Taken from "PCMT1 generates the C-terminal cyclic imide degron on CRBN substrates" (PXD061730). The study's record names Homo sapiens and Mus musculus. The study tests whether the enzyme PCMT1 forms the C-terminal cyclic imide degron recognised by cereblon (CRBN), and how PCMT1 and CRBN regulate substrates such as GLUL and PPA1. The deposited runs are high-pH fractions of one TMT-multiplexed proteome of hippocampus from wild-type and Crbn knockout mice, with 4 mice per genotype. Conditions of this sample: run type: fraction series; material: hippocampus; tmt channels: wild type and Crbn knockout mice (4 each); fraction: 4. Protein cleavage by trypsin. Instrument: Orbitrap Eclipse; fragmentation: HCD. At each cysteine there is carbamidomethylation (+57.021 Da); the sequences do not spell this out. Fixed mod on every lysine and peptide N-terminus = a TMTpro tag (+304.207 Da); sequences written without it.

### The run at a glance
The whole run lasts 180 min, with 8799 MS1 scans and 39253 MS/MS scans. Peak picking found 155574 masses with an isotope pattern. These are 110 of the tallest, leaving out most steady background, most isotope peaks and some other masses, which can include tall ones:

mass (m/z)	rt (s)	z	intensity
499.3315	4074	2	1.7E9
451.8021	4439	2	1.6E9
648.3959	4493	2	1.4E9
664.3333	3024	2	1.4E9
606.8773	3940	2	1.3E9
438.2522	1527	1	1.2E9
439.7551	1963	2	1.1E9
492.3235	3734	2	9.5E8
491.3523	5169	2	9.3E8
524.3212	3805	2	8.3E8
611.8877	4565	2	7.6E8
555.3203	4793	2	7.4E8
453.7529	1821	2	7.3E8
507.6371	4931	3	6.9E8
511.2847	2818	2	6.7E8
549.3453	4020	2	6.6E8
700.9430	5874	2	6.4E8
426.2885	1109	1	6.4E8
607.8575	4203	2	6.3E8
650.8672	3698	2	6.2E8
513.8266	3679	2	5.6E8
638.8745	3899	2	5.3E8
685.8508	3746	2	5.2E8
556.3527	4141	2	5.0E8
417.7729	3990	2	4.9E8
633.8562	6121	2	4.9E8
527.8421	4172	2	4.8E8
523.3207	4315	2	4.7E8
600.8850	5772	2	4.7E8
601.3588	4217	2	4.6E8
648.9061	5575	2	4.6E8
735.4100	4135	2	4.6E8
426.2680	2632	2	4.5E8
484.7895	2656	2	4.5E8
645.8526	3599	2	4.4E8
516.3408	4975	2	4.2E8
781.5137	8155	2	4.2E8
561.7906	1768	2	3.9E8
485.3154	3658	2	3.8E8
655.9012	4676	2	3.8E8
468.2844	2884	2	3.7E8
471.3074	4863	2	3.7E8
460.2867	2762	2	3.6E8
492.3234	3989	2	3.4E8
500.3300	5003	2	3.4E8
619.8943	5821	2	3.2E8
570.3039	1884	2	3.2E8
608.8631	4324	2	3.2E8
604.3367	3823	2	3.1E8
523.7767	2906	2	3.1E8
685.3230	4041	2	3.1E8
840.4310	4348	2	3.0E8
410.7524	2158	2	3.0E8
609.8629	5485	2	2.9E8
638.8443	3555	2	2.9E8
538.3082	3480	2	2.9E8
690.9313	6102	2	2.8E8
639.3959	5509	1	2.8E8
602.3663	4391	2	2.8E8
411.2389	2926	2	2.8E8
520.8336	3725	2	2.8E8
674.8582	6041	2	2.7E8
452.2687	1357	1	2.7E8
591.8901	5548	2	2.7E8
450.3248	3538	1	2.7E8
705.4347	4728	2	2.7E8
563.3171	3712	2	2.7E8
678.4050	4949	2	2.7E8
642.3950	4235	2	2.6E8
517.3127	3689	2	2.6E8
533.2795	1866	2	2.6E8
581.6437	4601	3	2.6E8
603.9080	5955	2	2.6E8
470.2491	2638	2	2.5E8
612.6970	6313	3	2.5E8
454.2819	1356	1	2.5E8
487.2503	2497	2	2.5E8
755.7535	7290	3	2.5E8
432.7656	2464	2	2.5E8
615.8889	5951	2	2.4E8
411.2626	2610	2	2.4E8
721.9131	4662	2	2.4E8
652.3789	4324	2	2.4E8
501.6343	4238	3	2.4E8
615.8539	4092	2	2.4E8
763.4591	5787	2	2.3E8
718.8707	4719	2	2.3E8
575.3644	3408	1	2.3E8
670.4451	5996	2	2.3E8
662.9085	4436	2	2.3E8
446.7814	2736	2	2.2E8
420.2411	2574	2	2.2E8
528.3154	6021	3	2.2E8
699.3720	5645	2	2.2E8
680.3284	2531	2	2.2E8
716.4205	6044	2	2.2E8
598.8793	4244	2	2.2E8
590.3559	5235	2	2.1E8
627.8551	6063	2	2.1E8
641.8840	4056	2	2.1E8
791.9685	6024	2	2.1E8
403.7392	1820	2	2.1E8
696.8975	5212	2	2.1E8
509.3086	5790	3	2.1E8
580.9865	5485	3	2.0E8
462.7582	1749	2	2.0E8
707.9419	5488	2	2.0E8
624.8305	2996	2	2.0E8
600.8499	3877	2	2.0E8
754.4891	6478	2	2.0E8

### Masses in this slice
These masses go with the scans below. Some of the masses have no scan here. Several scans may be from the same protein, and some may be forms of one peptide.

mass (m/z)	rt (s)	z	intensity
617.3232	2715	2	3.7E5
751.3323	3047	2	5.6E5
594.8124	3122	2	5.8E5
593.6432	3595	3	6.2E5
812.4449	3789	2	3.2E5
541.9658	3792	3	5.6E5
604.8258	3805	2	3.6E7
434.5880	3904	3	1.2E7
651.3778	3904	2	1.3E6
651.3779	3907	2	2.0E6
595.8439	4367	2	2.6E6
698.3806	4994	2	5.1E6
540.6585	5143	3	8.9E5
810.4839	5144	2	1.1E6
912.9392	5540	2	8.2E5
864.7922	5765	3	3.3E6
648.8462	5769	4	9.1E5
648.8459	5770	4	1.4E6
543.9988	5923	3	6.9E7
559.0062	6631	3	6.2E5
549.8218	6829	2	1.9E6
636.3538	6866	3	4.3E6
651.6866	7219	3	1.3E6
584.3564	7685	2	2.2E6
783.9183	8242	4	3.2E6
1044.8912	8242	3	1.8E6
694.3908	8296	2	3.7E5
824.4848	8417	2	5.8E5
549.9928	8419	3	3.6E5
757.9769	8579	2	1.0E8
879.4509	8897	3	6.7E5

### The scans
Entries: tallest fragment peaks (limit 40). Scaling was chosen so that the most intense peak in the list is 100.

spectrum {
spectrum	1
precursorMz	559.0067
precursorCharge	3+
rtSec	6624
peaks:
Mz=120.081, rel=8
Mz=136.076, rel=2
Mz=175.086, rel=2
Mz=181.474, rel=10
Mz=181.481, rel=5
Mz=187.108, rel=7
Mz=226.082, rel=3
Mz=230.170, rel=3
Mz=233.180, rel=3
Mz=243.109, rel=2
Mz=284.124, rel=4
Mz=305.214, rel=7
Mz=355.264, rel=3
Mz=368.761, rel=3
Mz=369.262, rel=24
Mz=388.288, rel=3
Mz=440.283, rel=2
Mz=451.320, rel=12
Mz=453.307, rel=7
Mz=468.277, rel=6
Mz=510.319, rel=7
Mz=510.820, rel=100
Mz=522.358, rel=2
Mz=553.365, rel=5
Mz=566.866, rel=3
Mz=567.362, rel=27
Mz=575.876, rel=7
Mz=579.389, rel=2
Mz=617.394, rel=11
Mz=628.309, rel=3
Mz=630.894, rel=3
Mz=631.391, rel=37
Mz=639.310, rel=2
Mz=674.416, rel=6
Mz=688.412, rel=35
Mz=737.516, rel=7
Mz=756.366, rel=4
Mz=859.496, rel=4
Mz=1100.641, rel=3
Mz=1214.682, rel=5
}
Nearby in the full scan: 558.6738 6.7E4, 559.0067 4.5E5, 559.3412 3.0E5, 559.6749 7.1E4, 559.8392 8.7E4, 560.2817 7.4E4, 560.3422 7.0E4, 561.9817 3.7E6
Sequence: KPADLQNLAP
ID confidence: 99%
From: Chloride intracellular channel protein 6 (Clic6, Q8BHB9) (or a close relative)
Assigned peaks:
187.11  y2
243.11  internal-QN
284.12  internal-PAD
305.21  cleaved tag
369.26  b1++
453.31  b3++
510.82  b4++
567.36  b5++
631.39  b6++
639.31  internal-PADLQN
688.41  b7++
737.52  b1

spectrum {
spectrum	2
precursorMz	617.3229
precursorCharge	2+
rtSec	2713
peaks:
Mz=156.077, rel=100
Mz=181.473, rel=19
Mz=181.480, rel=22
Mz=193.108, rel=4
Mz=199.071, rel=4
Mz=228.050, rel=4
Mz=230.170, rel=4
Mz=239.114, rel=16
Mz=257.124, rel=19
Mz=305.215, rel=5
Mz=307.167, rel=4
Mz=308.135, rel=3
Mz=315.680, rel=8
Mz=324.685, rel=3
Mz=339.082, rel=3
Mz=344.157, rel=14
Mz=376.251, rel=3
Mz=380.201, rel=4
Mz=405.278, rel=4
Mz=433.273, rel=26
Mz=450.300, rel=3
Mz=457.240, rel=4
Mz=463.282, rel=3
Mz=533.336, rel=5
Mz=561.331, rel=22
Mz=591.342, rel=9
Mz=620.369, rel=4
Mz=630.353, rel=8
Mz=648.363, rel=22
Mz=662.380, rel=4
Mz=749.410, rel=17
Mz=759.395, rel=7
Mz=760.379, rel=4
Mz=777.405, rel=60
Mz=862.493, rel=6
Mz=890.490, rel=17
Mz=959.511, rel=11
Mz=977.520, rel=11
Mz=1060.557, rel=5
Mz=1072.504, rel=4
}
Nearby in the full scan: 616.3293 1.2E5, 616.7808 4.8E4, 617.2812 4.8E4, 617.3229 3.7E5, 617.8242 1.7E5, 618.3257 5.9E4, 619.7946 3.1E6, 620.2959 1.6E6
Sequence: QQSEISTH
ID confidence: 99%
From: Ras GTPase-activating protein 3 (Rasa3, Q60790)
Assigned peaks:
156.08  y1
239.11  y2-H2O
257.12  y2
305.22  cleaved tag
344.16  y3
405.28  a1
433.27  b1
457.24  y4
533.34  a2
561.33  b2
620.37  a3
630.35  b3-H2O
648.36  b3
749.41  a4
759.40  b4-H2O
760.38  b4-NH3
777.41  b4
862.49  a5
890.49  b5
959.51  b6-H2O
977.52  b6
1060.56  b7-H2O

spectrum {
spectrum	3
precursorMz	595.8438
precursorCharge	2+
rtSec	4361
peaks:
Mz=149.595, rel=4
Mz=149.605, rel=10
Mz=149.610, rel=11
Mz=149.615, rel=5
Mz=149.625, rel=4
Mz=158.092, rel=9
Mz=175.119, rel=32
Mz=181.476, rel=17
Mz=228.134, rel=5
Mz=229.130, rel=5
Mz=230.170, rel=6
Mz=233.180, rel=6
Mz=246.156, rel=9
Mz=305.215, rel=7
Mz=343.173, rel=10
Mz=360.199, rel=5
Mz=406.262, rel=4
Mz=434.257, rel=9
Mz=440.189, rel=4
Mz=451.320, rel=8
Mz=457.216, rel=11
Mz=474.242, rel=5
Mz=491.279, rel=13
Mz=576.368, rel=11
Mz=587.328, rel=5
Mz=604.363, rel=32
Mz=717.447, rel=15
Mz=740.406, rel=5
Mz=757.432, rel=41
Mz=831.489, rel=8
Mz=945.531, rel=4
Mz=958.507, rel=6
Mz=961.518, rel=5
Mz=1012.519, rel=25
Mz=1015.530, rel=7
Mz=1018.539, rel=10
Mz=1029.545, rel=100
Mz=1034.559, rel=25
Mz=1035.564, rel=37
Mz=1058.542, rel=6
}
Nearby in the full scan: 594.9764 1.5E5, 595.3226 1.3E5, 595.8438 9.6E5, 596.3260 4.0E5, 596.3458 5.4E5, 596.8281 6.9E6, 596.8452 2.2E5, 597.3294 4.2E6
Sequence: EGLLNNAR
ID confidence: 99%
From: Adhesion G protein-coupled receptor L3 (Adgrl3, Q80TS3)
Assigned peaks:
158.09  y1-NH3
175.12  y1
228.13  internal-LN
229.13  y2-NH3
246.16  y2
305.22  cleaved tag
343.17  y3-NH3
360.20  y3
406.26  a1
434.26  b1
457.22  y4-NH3
474.24  y4
491.28  b2
576.37  a3
587.33  y5
604.36  b3
717.45  b4
740.41  y7-NH3
757.43  y7
831.49  b5
945.53  b6

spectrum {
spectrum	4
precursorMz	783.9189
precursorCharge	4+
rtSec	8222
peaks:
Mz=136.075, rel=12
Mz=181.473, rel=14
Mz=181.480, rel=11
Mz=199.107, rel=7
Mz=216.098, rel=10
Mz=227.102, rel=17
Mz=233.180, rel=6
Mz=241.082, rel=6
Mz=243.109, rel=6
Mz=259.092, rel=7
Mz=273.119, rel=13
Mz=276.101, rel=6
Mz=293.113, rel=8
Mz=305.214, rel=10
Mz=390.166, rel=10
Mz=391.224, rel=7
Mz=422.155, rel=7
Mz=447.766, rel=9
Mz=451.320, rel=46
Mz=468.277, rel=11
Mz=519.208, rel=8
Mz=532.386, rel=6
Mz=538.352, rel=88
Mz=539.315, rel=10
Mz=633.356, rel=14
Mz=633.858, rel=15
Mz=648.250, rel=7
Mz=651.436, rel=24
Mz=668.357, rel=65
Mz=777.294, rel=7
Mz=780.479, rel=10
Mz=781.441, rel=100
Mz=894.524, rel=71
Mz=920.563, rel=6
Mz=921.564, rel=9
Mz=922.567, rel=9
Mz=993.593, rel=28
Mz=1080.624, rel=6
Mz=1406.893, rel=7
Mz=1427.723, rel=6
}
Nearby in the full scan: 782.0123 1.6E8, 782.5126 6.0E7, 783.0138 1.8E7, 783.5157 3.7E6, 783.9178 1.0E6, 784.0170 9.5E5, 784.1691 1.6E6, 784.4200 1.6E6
Sequence: YAELLVSQGVVNQPEYEEEISK
ID confidence: 99%
From: 2-oxoglutarate dehydrogenase complex component E1 (Ogdh, Q60597)
Assigned peaks:
136.08  Y immonium
199.11  internal-PE-CO
216.10  internal-SQ
227.10  internal-PE
241.08  internal-EE-H2O
243.11  internal-NQ
259.09  internal-EE
273.12  internal-SQG
293.11  internal-EY
305.21  cleaved tag
390.17  internal-PEY
422.16  internal-EYE
451.32  y1
468.28  b1
519.21  internal-PEYE
538.35  y2
539.32  b2
648.25  internal-PEYEE
651.44  y3
668.36  b3
777.29  internal-PEYEEE
780.48  y4
781.44  b4
894.52  b5
993.59  b6
1080.62  b7
1427.72  y9

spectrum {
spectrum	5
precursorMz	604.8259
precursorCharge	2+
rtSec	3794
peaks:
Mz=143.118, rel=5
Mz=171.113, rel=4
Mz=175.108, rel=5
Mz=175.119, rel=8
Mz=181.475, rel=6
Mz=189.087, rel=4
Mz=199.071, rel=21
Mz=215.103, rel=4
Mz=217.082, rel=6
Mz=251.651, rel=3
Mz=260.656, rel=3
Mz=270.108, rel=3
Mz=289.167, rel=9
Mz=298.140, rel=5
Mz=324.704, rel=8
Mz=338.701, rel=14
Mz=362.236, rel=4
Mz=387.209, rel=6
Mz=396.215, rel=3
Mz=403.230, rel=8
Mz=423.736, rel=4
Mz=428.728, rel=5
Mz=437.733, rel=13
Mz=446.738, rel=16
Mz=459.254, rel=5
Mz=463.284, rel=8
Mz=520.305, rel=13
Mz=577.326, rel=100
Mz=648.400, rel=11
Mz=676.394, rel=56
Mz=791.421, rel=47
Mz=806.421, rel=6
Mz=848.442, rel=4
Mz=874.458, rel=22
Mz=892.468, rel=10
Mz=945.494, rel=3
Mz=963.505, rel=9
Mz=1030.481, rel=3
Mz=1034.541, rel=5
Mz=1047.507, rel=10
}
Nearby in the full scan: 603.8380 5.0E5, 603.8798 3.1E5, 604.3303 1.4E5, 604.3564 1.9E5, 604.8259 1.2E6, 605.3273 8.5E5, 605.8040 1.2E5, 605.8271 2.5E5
Sequence: unassigned

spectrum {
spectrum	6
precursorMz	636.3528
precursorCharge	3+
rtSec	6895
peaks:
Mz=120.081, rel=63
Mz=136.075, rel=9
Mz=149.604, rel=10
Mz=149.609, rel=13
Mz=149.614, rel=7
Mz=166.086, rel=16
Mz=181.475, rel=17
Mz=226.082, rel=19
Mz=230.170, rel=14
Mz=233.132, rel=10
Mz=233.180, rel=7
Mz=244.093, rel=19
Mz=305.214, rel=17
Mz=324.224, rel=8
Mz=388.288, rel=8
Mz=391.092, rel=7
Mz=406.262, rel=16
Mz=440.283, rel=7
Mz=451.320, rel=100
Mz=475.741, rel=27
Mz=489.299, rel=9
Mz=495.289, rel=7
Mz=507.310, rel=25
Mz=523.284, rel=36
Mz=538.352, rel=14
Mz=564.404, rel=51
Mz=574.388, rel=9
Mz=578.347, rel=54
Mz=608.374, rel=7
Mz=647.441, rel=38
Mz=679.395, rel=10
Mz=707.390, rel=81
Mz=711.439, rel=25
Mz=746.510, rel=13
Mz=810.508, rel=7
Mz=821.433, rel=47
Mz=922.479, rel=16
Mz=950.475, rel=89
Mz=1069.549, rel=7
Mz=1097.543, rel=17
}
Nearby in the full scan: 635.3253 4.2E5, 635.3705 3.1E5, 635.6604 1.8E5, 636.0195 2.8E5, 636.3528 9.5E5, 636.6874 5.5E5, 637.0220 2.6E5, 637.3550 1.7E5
Sequence: TTAENEFVM[+15.9949]LK
ID confidence: 99%
From: Keratin, type II cytoskeletal 5 (Krt5, Q922U2) (or a close relative), a common contaminant
Assigned peaks:
120.08  F immonium
226.08  internal-EN-H2O
244.09  internal-EN
305.21  cleaved tag
406.26  b1
451.32  y1
489.30  b2-H2O
507.31  b2
564.40  y2
578.35  b3
647.44  y3-CH4SO
679.40  a4
707.39  b4
711.44  y3
746.51  y4-CH4SO
810.51  y4
821.43  b5
922.48  a6
950.48  b6
1069.55  a7
1097.54  b7

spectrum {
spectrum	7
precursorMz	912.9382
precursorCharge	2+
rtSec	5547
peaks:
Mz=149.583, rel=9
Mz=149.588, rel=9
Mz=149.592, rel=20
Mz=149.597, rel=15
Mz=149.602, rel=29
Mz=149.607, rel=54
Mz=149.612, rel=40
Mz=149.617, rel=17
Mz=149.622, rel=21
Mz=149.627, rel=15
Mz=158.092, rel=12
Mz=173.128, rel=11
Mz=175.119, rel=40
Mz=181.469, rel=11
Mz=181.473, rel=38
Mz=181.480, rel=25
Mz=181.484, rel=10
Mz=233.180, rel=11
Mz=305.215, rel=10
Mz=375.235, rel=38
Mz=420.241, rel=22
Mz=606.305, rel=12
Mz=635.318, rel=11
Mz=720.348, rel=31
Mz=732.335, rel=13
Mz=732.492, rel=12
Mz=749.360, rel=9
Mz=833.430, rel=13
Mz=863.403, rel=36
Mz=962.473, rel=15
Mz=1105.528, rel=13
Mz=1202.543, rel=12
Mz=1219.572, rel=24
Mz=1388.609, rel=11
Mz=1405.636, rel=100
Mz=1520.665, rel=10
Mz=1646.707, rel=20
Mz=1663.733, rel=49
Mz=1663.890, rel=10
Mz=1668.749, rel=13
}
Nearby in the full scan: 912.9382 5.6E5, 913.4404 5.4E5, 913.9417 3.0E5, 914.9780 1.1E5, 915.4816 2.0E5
Sequence: DGENLENNMESLR
ID confidence: 99%
From: Ras GTPase-activating protein 3 (Rasa3, Q60790)
Assigned peaks:
158.09  y1-NH3
175.12  y1
305.22  cleaved tag
375.24  y3
420.24  b1
606.31  b3
635.32  y5
720.35  b4
732.34  y6-NH3
749.36  y6
833.43  b5
863.40  y7
962.47  b6
1105.53  y9
1202.54  y10-NH3
1219.57  y10
1388.61  y12-NH3
1405.64  y12

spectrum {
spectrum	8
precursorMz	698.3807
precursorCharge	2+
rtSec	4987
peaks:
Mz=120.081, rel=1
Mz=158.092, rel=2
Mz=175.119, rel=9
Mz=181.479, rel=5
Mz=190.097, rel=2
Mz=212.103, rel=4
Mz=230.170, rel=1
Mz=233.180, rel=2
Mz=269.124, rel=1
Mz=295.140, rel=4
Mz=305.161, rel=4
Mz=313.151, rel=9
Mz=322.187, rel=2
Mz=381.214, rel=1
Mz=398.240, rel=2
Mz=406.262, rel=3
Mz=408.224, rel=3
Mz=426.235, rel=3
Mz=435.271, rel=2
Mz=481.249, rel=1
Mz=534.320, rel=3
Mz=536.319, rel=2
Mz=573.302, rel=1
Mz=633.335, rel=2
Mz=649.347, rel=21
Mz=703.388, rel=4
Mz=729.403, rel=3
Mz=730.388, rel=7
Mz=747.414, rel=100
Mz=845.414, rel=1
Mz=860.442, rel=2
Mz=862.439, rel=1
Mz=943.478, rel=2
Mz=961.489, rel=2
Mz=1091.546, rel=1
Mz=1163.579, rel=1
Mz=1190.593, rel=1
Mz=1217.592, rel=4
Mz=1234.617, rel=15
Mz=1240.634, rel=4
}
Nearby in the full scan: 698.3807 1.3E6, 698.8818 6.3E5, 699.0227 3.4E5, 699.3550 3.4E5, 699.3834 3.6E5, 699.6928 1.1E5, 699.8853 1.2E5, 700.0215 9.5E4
Sequence: TQDPNTIFR
ID confidence: 99%
From: Ras GTPase-activating protein 3 (Rasa3, Q60790)
Assigned peaks:
120.08  F immonium
158.09  y1-NH3
175.12  y1
212.10  internal-PN
295.14  internal-PNT-H2O
305.16  y2-NH3
313.15  internal-PNT
322.19  y2
406.26  b1
426.24  internal-PNTI
435.27  y3
534.32  b2
536.32  y4
573.30  internal-PNTIF
633.34  y5-NH3
649.35  b3
729.40  y6-H2O
730.39  y6-NH3
747.41  y6
845.41  y7-NH3
860.44  b5
862.44  y7
943.48  b6-H2O
961.49  b6

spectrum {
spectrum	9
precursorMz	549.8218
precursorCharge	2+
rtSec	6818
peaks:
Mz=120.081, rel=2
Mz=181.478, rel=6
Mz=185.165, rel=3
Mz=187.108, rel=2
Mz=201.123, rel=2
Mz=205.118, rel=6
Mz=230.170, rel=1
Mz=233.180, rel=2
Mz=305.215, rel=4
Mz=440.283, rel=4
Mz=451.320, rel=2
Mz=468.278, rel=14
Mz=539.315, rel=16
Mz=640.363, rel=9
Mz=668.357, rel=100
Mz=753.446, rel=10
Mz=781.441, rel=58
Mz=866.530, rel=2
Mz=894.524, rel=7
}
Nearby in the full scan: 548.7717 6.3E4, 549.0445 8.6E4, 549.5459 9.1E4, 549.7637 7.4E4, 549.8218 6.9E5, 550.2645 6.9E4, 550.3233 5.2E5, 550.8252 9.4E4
Compared with scan 4, the neutral mass is about 2034.02 Da lighter. Shared peaks include that scan's b1, b2, b3, b4 and b5.
Sequence: YAELLVS
ID confidence: 98%
From: 2-oxoglutarate dehydrogenase complex component E1 (Ogdh, Q60597)
Assigned peaks:
187.11  y2-H2O
205.12  y2
305.22  cleaved tag
440.28  a1
468.28  b1
539.32  b2
640.36  a3
668.36  b3
753.45  a4
781.44  b4
866.53  a5
894.52  b5

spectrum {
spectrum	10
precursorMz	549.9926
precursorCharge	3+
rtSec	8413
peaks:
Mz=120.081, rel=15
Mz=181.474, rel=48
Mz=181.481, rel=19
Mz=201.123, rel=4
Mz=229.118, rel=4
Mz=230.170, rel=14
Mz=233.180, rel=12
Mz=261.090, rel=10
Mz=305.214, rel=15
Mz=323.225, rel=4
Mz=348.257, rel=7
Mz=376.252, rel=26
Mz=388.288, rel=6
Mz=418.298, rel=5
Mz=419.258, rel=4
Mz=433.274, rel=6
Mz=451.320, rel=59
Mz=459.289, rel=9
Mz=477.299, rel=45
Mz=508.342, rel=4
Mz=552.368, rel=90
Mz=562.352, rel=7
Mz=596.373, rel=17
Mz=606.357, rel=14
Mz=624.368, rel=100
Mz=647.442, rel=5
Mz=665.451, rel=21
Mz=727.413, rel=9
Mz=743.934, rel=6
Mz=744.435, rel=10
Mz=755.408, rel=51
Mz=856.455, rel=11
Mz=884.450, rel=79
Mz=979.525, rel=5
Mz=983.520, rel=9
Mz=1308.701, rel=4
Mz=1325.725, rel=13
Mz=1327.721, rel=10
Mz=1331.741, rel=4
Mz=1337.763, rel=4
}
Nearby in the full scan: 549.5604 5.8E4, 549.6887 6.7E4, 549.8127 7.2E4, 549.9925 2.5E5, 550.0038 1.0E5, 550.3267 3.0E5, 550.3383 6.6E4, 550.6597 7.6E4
Sequence: ATFMEVLTK
ID confidence: 99%
From: Neurofibromin (Nf1, Q04690)
Assigned peaks:
120.08  F immonium
201.12  internal-EV-CO
229.12  internal-EV
261.09  internal-ME
305.21  cleaved tag
348.26  a1
376.25  b1
451.32  y1
459.29  b2-H2O
477.30  b2
552.37  y2
596.37  a3
606.36  b3-H2O
624.37  b3
647.44  y3-H2O
665.45  y3
727.41  a4
755.41  b4
856.46  a5
884.45  b5
983.52  b6

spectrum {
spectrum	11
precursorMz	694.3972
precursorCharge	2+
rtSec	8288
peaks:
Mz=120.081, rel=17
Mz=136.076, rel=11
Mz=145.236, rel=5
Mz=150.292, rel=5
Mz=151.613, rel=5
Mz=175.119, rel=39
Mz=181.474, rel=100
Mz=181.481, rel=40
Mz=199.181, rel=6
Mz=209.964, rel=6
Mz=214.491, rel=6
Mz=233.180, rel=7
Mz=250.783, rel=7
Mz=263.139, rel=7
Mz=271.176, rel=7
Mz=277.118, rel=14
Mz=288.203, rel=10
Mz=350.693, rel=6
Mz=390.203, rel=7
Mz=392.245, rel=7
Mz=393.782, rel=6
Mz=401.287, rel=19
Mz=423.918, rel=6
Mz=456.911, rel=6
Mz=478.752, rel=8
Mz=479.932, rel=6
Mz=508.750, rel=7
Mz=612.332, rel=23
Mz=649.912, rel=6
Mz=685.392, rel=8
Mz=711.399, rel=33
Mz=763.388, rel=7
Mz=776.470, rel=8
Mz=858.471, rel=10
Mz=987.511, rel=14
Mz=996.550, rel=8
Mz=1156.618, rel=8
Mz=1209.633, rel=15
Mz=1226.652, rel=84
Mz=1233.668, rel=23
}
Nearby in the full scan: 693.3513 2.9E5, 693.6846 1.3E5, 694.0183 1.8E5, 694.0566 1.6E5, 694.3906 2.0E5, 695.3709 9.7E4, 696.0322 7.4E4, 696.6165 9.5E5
Sequence: SGYVFELLR
ID confidence: 99%
From: Histidine-rich glycoprotein (Hrg, Q9ESB3)
Assigned peaks:
120.08  F immonium
136.08  Y immonium
175.12  y1
271.18  y2-NH3
288.20  y2
390.20  internal-FEL
392.25  b1
401.29  y3
612.33  b3
685.39  p-H2O++
711.40  b4
776.47  y6
858.47  b5
987.51  b6
996.55  y8

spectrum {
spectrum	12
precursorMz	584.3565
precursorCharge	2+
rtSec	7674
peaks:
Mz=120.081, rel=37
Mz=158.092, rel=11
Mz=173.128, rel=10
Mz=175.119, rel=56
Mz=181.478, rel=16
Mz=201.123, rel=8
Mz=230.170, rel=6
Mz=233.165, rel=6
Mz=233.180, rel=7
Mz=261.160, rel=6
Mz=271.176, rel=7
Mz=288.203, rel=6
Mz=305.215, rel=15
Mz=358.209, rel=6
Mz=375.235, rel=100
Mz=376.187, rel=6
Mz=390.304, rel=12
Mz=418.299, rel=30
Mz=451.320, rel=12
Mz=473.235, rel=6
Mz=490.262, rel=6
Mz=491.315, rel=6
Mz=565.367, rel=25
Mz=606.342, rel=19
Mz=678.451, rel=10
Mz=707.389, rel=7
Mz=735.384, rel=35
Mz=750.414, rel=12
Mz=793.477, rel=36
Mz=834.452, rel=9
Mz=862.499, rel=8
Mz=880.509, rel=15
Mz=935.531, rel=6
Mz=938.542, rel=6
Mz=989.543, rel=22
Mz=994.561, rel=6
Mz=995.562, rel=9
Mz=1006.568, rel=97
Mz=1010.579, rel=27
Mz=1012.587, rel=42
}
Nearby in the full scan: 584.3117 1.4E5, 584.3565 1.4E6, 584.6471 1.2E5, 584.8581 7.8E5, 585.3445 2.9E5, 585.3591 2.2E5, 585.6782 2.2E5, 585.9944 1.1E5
Sequence: LFLDSLR
ID confidence: 95%
From: Neurofibromin (Nf1, Q04690) (or a close relative)
Assigned peaks:
120.08  F immonium
158.09  y1-NH3
173.13  internal-SL-CO
175.12  y1
201.12  internal-SL
233.17  internal-FL-CO
261.16  internal-FL
271.18  y2-NH3
288.20  y2
305.22  cleaved tag
358.21  y3-NH3
375.24  y3
376.19  internal-FLD
390.30  a1
418.30  b1
473.24  y4-NH3
490.26  y4
565.37  b2
678.45  b3
750.41  y6
793.48  b4
862.50  b5-H2O
880.51  b5

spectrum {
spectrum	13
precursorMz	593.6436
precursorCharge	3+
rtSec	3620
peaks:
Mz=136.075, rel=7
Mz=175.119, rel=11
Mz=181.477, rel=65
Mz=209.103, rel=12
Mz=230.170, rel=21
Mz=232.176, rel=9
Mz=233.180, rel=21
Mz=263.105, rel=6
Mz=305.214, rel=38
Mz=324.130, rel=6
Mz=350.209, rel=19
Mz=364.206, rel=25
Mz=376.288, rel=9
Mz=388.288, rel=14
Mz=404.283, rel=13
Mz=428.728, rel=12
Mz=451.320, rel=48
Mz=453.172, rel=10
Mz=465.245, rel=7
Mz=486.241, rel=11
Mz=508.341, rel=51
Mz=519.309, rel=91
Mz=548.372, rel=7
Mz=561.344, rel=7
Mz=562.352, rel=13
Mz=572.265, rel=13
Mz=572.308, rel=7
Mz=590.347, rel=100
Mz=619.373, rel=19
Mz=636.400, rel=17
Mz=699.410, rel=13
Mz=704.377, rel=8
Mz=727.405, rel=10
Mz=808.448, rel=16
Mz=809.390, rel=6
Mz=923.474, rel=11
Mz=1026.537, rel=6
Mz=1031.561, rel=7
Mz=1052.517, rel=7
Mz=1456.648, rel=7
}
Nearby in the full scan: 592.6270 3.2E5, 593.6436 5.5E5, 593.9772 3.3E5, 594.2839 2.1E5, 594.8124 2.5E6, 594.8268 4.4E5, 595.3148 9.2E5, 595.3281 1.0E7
Sequence: VDAHEN[+0.9840]GDQGK
ID confidence: 99%
From: Chloride intracellular channel protein 6 (Clic6, Q8BHB9)
Assigned peaks:
209.10  internal-AH
305.21  cleaved tag
324.13  internal-DAH
364.21  b4++
376.29  a1
404.28  b1
428.73  b5++
451.32  y1
453.17  internal-DAHE
486.24  b6++
508.34  y2
519.31  b2
562.35  a3
572.27  b8++
590.35  b3
619.37  y3-NH3
636.40  y3
699.41  a4
727.41  b4
808.45  y5
923.47  y6
1052.52  y7

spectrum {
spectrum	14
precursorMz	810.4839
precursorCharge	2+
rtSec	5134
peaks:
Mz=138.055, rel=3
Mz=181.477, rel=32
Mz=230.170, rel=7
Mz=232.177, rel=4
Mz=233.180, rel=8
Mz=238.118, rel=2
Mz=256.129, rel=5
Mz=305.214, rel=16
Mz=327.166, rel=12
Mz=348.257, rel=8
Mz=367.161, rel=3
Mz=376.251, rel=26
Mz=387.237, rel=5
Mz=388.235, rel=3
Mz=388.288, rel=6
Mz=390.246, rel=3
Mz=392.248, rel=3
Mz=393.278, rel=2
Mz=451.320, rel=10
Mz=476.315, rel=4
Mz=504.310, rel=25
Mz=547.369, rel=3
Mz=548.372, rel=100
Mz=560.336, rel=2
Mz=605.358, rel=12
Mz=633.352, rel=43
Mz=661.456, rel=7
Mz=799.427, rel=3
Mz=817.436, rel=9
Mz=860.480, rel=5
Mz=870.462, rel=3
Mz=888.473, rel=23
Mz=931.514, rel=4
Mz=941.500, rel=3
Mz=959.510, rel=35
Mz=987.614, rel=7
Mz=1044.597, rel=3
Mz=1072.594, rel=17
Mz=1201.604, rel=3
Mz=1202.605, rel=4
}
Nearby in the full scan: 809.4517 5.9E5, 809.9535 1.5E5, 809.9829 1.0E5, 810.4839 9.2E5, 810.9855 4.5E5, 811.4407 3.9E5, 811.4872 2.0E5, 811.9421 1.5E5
Sequence: AQEPSAAIPK
ID confidence: 99%
From: Splicing factor 3A subunit 1 (Sf3a1, Q8K4Z5)
Assigned peaks:
238.12  internal-PSA-H2O
256.13  internal-PSA
305.21  cleaved tag
327.17  internal-PSAA
348.26  a1
376.25  b1
451.32  y1
476.32  a2
504.31  b2
548.37  y2
605.36  a3
633.35  b3
661.46  y3
799.43  b5-H2O
817.44  b5
860.48  a6
870.46  b6-H2O
888.47  b6
931.51  a7
941.50  b7-H2O
959.51  b7
987.61  y7
1044.60  a8
1072.59  b8

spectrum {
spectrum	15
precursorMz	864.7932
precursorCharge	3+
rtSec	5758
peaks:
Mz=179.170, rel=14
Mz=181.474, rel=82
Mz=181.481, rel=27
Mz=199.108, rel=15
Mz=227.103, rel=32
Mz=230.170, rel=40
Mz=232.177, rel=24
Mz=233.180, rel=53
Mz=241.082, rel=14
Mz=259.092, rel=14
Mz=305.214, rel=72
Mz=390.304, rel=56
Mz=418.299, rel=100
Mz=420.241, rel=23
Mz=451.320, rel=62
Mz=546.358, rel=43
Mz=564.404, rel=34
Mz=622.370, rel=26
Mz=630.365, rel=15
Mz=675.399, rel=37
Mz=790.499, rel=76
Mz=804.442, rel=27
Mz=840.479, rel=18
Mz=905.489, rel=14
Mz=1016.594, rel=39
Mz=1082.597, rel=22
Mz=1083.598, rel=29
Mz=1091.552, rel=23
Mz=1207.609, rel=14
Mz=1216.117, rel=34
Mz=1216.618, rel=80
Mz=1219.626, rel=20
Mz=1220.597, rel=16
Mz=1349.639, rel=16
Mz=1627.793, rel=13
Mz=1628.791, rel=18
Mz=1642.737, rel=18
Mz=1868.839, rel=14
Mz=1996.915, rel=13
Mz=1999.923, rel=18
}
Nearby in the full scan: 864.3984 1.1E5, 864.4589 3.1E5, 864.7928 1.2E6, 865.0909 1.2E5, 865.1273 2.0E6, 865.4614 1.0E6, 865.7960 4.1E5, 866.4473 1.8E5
Sequence: LQEETGEEEARPEPELK
ID confidence: 99%
From: Chloride intracellular channel protein 6 (Clic6, Q8BHB9)
Assigned peaks:
199.11  internal-PE-CO
227.10  internal-PE
241.08  internal-EE-H2O
259.09  internal-EE
305.21  cleaved tag
390.30  a1
418.30  b1
451.32  y1
546.36  b2
564.40  y2
622.37  y8++
675.40  b3
790.50  y4
804.44  b4
905.49  b5
1016.59  y6
1091.55  b7
1220.60  b8
1349.64  b9

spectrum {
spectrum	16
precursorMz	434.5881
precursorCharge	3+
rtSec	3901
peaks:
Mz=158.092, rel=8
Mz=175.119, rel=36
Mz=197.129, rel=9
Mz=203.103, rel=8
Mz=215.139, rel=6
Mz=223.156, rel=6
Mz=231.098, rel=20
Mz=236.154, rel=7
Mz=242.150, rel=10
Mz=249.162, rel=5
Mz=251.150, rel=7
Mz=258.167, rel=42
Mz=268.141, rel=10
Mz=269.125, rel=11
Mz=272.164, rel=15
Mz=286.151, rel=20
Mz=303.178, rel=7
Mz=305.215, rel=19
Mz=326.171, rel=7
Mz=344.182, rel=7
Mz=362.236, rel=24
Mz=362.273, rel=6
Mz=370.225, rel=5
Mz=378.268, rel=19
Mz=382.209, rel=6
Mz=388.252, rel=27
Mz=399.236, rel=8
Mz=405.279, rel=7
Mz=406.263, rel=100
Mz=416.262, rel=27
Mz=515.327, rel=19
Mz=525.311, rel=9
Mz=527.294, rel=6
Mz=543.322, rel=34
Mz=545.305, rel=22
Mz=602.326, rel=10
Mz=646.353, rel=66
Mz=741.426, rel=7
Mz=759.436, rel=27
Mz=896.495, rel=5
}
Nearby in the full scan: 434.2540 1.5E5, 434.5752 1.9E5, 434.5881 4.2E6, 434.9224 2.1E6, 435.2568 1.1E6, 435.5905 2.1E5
Sequence: THLTELQR
ID confidence: 99%
From: 2-oxoglutarate dehydrogenase complex component E1 (Ogdh, Q60597)
Assigned peaks:
158.09  y1-NH3
175.12  y1
197.13  internal-LT-H2O
203.10  internal-TE-CO
215.14  internal-LT
223.16  internal-HL-CO
231.10  internal-TE
242.15  internal-LQ
251.15  internal-HL
272.16  b2++
286.15  y2-NH3
303.18  y2
305.22  cleaved tag
326.17  internal-LTE-H2O
344.18  internal-LTE
370.23  b4-H2O++
378.27  a1
399.24  y3-NH3
406.26  b1
416.26  y3
515.33  a2
525.31  b2-H2O
527.29  y4-H2O
543.32  b2
545.31  y4
646.35  y5
741.43  y6-H2O
759.44  y6
896.50  y7

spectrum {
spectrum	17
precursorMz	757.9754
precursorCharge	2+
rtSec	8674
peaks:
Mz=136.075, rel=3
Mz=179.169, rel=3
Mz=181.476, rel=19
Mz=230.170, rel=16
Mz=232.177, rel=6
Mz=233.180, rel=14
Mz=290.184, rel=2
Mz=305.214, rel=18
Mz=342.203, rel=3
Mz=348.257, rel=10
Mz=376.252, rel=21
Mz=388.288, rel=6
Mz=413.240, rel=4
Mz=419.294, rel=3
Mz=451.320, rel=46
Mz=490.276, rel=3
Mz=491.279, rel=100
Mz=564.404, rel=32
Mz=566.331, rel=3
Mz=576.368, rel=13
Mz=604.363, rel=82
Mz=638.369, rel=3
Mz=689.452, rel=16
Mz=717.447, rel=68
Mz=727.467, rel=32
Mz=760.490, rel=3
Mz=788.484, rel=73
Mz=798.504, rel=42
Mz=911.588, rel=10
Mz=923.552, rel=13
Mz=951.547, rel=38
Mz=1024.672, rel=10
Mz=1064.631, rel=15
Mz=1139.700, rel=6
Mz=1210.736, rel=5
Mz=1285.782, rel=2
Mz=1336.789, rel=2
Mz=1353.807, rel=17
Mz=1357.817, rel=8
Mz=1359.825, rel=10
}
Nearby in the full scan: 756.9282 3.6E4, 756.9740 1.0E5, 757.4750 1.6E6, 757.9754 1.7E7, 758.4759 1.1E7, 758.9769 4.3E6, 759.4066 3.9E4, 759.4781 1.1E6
Sequence: ADLIAYLK
ID confidence: 99%
From: Cytochrome c, somatic (Cycs, P62897)
Assigned peaks:
136.08  Y immonium
305.21  cleaved tag
342.20  internal-DLI
348.26  a1
376.25  b1
413.24  internal-DLIA
451.32  y1
491.28  b2
564.40  y2
576.37  a3
604.36  b3
689.45  a4
717.45  b4
727.47  y3
760.49  a5
788.48  b5
798.50  y4
911.59  y5
923.55  a6
951.55  b6
1024.67  y6
1064.63  b7
1139.70  y7

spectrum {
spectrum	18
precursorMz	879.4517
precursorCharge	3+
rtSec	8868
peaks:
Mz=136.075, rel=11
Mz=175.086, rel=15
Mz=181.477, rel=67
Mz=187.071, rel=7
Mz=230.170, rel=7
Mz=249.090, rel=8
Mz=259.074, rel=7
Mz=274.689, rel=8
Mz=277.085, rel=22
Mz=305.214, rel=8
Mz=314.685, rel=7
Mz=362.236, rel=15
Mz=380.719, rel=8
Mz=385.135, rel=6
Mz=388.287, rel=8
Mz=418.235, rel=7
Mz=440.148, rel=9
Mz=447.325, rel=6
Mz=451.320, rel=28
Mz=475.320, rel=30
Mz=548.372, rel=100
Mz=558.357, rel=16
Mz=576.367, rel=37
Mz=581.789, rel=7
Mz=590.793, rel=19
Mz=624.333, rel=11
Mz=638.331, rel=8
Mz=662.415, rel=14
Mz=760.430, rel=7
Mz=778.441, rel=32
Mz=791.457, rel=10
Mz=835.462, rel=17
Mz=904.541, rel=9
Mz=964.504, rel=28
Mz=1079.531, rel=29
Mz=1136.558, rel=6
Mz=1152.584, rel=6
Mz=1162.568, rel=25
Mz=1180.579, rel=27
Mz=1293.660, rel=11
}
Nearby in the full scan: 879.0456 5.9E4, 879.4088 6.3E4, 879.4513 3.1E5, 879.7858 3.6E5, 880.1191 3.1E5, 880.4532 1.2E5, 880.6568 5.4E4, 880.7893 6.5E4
Sequence: GITW[+15.9949]GEDTLM[+15.9949]EYLENPK
ID confidence: 90%
From: Cytochrome c, somatic (Cycs, P62897)
Assigned peaks:
136.08  Y immonium
187.07  internal-GE
249.09  internal-M[+15.9949]E-CO
259.07  internal-M[+15.9949]E-H2O
274.69  y2++
277.09  internal-M[+15.9949]E
305.21  cleaved tag
362.24  b1
440.15  internal-M[+15.9949]EY
447.33  a2
451.32  y1
475.32  b2
548.37  y2
558.36  b3-H2O
576.37  b3
662.42  y3
760.43  b4-H2O
778.44  b4
791.46  y4
835.46  b5
904.54  y5
964.50  b6
1079.53  b7
1152.58  a8
1162.57  b8-H2O
1180.58  b8
1293.66  b9

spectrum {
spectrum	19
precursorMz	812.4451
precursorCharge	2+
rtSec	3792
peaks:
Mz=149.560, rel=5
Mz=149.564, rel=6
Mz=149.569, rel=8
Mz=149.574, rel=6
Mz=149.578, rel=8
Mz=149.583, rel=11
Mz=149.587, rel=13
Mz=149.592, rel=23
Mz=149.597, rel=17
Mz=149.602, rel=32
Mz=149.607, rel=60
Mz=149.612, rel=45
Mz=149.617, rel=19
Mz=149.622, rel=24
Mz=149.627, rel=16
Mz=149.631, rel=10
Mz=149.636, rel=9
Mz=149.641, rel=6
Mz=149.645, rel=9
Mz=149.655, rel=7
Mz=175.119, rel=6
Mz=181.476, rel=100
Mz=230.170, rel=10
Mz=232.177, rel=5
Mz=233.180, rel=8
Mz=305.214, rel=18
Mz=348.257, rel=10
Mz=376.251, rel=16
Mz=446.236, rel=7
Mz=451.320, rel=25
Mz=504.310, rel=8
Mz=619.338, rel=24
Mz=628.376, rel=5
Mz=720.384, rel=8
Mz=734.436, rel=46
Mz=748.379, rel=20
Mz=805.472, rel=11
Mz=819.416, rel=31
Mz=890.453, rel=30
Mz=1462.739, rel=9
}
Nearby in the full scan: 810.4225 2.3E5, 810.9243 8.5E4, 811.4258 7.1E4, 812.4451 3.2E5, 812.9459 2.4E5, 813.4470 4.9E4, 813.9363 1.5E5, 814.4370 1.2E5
Sequence: AQDEAAPADK
ID confidence: 99%
From: Nucleolar protein 4 (Nol4, P60954)
Assigned peaks:
305.21  cleaved tag
348.26  a1
376.25  b1
451.32  y1
504.31  b2
619.34  b3
720.38  a4
734.44  y4
748.38  b4
805.47  y5
819.42  b5
890.45  b6

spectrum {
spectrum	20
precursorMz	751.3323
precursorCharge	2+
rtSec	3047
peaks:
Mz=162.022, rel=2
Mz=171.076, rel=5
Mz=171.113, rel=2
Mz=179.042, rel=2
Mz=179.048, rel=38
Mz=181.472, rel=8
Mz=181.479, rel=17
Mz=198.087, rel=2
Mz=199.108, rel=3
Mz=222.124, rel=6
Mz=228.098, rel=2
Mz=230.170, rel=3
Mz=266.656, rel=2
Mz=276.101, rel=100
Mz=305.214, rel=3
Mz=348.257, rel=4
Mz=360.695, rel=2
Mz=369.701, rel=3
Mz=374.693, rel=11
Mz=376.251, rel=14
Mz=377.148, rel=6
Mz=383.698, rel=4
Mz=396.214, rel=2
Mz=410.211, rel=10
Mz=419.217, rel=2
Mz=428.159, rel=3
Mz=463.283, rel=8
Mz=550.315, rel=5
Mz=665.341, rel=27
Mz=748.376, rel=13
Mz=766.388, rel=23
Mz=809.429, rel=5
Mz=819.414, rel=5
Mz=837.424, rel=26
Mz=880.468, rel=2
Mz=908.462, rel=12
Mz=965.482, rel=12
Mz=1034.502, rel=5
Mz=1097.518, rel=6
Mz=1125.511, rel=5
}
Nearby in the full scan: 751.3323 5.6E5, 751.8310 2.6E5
Sequence: ASSDTAAGCTPC
ID confidence: 99%
From: Ras GTPase-activating protein 3 (Rasa3, Q60790)
Assigned peaks:
171.11  internal-TP-CO
179.05  y1
199.11  internal-TP
276.10  y2
305.21  cleaved tag
348.26  a1
376.25  b1
377.15  y3
463.28  b2
550.32  b3
665.34  b4
748.38  b5-H2O
766.39  b5
809.43  a6
819.41  b6-H2O
837.42  b6
880.47  a7
908.46  b7
965.48  b8
1097.52  a9
1125.51  b9

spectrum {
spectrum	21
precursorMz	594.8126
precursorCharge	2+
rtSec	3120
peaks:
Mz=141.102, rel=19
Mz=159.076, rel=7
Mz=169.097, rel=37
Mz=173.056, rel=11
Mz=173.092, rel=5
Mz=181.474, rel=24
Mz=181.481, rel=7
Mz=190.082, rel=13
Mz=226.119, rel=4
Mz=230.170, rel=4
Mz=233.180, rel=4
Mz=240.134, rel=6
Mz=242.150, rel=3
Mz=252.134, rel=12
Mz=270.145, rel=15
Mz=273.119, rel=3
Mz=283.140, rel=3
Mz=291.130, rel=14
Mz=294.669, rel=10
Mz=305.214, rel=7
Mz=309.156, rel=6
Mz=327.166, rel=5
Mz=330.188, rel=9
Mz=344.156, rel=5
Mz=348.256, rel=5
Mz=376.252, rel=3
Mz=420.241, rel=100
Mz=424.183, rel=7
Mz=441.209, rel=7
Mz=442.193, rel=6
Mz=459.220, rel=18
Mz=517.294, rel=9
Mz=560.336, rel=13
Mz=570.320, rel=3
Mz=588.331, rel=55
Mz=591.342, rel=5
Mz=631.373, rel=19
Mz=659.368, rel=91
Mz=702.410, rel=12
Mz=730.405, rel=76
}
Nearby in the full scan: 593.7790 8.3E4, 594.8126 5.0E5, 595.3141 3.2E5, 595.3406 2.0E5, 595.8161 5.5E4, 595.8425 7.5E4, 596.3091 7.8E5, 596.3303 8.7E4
Sequence: DPAAAPATGN
ID confidence: 99%
From: 2-oxoglutarate dehydrogenase complex component E1 (Ogdh, Q60597) (or a close relative)
Assigned peaks:
141.10  internal-PA-CO
159.08  internal-TG
169.10  internal-PA
173.06  y2-NH3
173.09  internal-AT
190.08  y2
240.13  internal-PAA
252.13  internal-PAT-H2O
270.15  internal-PAT
273.12  y3-H2O
291.13  y3
305.21  cleaved tag
327.17  internal-PATG
344.16  y4-H2O
420.24  b1
441.21  y5-H2O
442.19  y5-NH3
459.22  y5
517.29  b2
560.34  a3
570.32  b3-H2O
588.33  b3
631.37  a4
659.37  b4
702.41  a5
730.41  b5

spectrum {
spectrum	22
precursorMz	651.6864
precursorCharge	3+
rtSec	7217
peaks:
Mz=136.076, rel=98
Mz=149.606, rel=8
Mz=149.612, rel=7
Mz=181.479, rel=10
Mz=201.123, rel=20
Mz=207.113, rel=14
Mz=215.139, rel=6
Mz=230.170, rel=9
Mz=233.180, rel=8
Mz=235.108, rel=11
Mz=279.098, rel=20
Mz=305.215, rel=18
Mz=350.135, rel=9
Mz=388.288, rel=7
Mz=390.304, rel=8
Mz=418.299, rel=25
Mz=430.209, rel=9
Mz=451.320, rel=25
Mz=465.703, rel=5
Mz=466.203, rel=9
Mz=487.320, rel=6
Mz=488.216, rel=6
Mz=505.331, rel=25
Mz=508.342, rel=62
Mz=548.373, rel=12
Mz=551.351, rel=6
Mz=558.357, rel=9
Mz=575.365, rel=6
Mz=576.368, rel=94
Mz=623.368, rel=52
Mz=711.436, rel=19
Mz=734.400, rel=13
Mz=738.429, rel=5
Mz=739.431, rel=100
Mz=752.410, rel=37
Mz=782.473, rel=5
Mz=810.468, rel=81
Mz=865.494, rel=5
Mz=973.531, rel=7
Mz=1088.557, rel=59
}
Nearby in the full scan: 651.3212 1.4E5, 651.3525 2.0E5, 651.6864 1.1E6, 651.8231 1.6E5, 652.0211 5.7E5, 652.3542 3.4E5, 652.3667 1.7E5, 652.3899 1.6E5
Sequence: LSAYAYDIEDGK
ID confidence: 99%
From: [F-actin]-monooxygenase MICAL3 (Mical3, Q8CJ19)
Assigned peaks:
136.08  Y immonium
207.11  internal-AY-CO
235.11  internal-AY
279.10  internal-YD
305.22  cleaved tag
350.14  internal-AYD
390.30  a1
418.30  b1
451.32  y1
487.32  b2-H2O
505.33  b2
508.34  y2
548.37  a3
558.36  b3-H2O
576.37  b3
623.37  y3
711.44  a4
734.40  y4-H2O
739.43  b4
752.41  y4
782.47  a5
810.47  b5
865.49  y5
973.53  b6
1088.56  b7

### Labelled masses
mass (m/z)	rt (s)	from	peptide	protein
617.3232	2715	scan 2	QQSEISTH	Rasa3
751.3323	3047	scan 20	ASSDTAAGCTPC	Rasa3
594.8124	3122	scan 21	DPAAAPATGN	Ogdh (or a close relative)
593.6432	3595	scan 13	VDAHEN[+0.9840]GDQGK	Clic6
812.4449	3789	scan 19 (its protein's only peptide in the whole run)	AQDEAAPADK	Nol4 (rests on one peptide)
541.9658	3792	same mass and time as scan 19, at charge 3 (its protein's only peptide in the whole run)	AQDEAAPADK	Nol4 (rests on one peptide)
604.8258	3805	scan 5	no label	-
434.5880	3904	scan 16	THLTELQR	Ogdh
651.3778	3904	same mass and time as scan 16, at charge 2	THLTELQR	Ogdh
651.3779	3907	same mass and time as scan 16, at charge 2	THLTELQR	Ogdh
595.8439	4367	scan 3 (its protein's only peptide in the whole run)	EGLLNNAR	Adgrl3 (rests on one peptide)
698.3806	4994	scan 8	TQDPNTIFR	Rasa3
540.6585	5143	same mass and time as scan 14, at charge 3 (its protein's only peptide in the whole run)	AQEPSAAIPK	Sf3a1 (rests on one peptide)
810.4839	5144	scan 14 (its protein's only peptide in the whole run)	AQEPSAAIPK	Sf3a1 (rests on one peptide)
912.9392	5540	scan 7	DGENLENNMESLR	Rasa3
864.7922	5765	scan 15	LQEETGEEEARPEPELK	Clic6
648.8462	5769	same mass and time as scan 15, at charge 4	LQEETGEEEARPEPELK	Clic6
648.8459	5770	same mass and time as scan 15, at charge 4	LQEETGEEEARPEPELK	Clic6
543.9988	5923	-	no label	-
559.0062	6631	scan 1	KPADLQNLAP	Clic6 (or a close relative)
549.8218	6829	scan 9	YAELLVS	Ogdh
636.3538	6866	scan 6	TTAENEFVM[+15.9949]LK	Krt5 (or a close relative), a contaminant
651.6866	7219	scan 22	LSAYAYDIEDGK	Mical3
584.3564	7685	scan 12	LFLDSLR	Nf1 (or a close relative)
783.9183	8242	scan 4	YAELLVSQGVVNQPEYEEEISK	Ogdh
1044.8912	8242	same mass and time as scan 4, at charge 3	YAELLVSQGVVNQPEYEEEISK	Ogdh
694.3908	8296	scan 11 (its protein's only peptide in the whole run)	SGYVFELLR	Hrg (rests on one peptide)
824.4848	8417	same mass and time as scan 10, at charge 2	ATFMEVLTK	Nf1
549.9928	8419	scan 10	ATFMEVLTK	Nf1
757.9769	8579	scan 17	ADLIAYLK	Cycs
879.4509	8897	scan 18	GITW[+15.9949]GEDTLM[+15.9949]EYLENPK	Cycs

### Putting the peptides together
- Scans 1, 13 and 15: 3 peptides of Chloride intracellular channel protein 6 (Clic6, Q8BHB9). These scans cover residues 262-289 and 406-415 of its 596 residues. 1 of the peptides could also come from a close relative.
- Scans 2, 7, 8 and 20: 4 peptides of Ras GTPase-activating protein 3 (Rasa3, Q60790). These scans cover residues 363-371, 419-431, 701-712 and 825-832 of its 834 residues.
- Scans 4, 9, 16 and 21: 4 peptides of 2-oxoglutarate dehydrogenase complex component E1 (Ogdh, Q60597). These scans cover residues 540-561, 989-998 and 1001-1008 of its 1023 residues. 1 of the peptides could also come from a close relative.
- Scans 10 and 12: 2 peptides of Neurofibromin (Nf1, Q04690). These scans cover residues 298-304 and 1179-1187 of its 2841 residues. 1 of the peptides could also come from a close relative.
- Scans 17 and 18: 2 peptides of Cytochrome c, somatic (Cycs, P62897). These scans cover residues 57-73 and 93-100 of its 105 residues.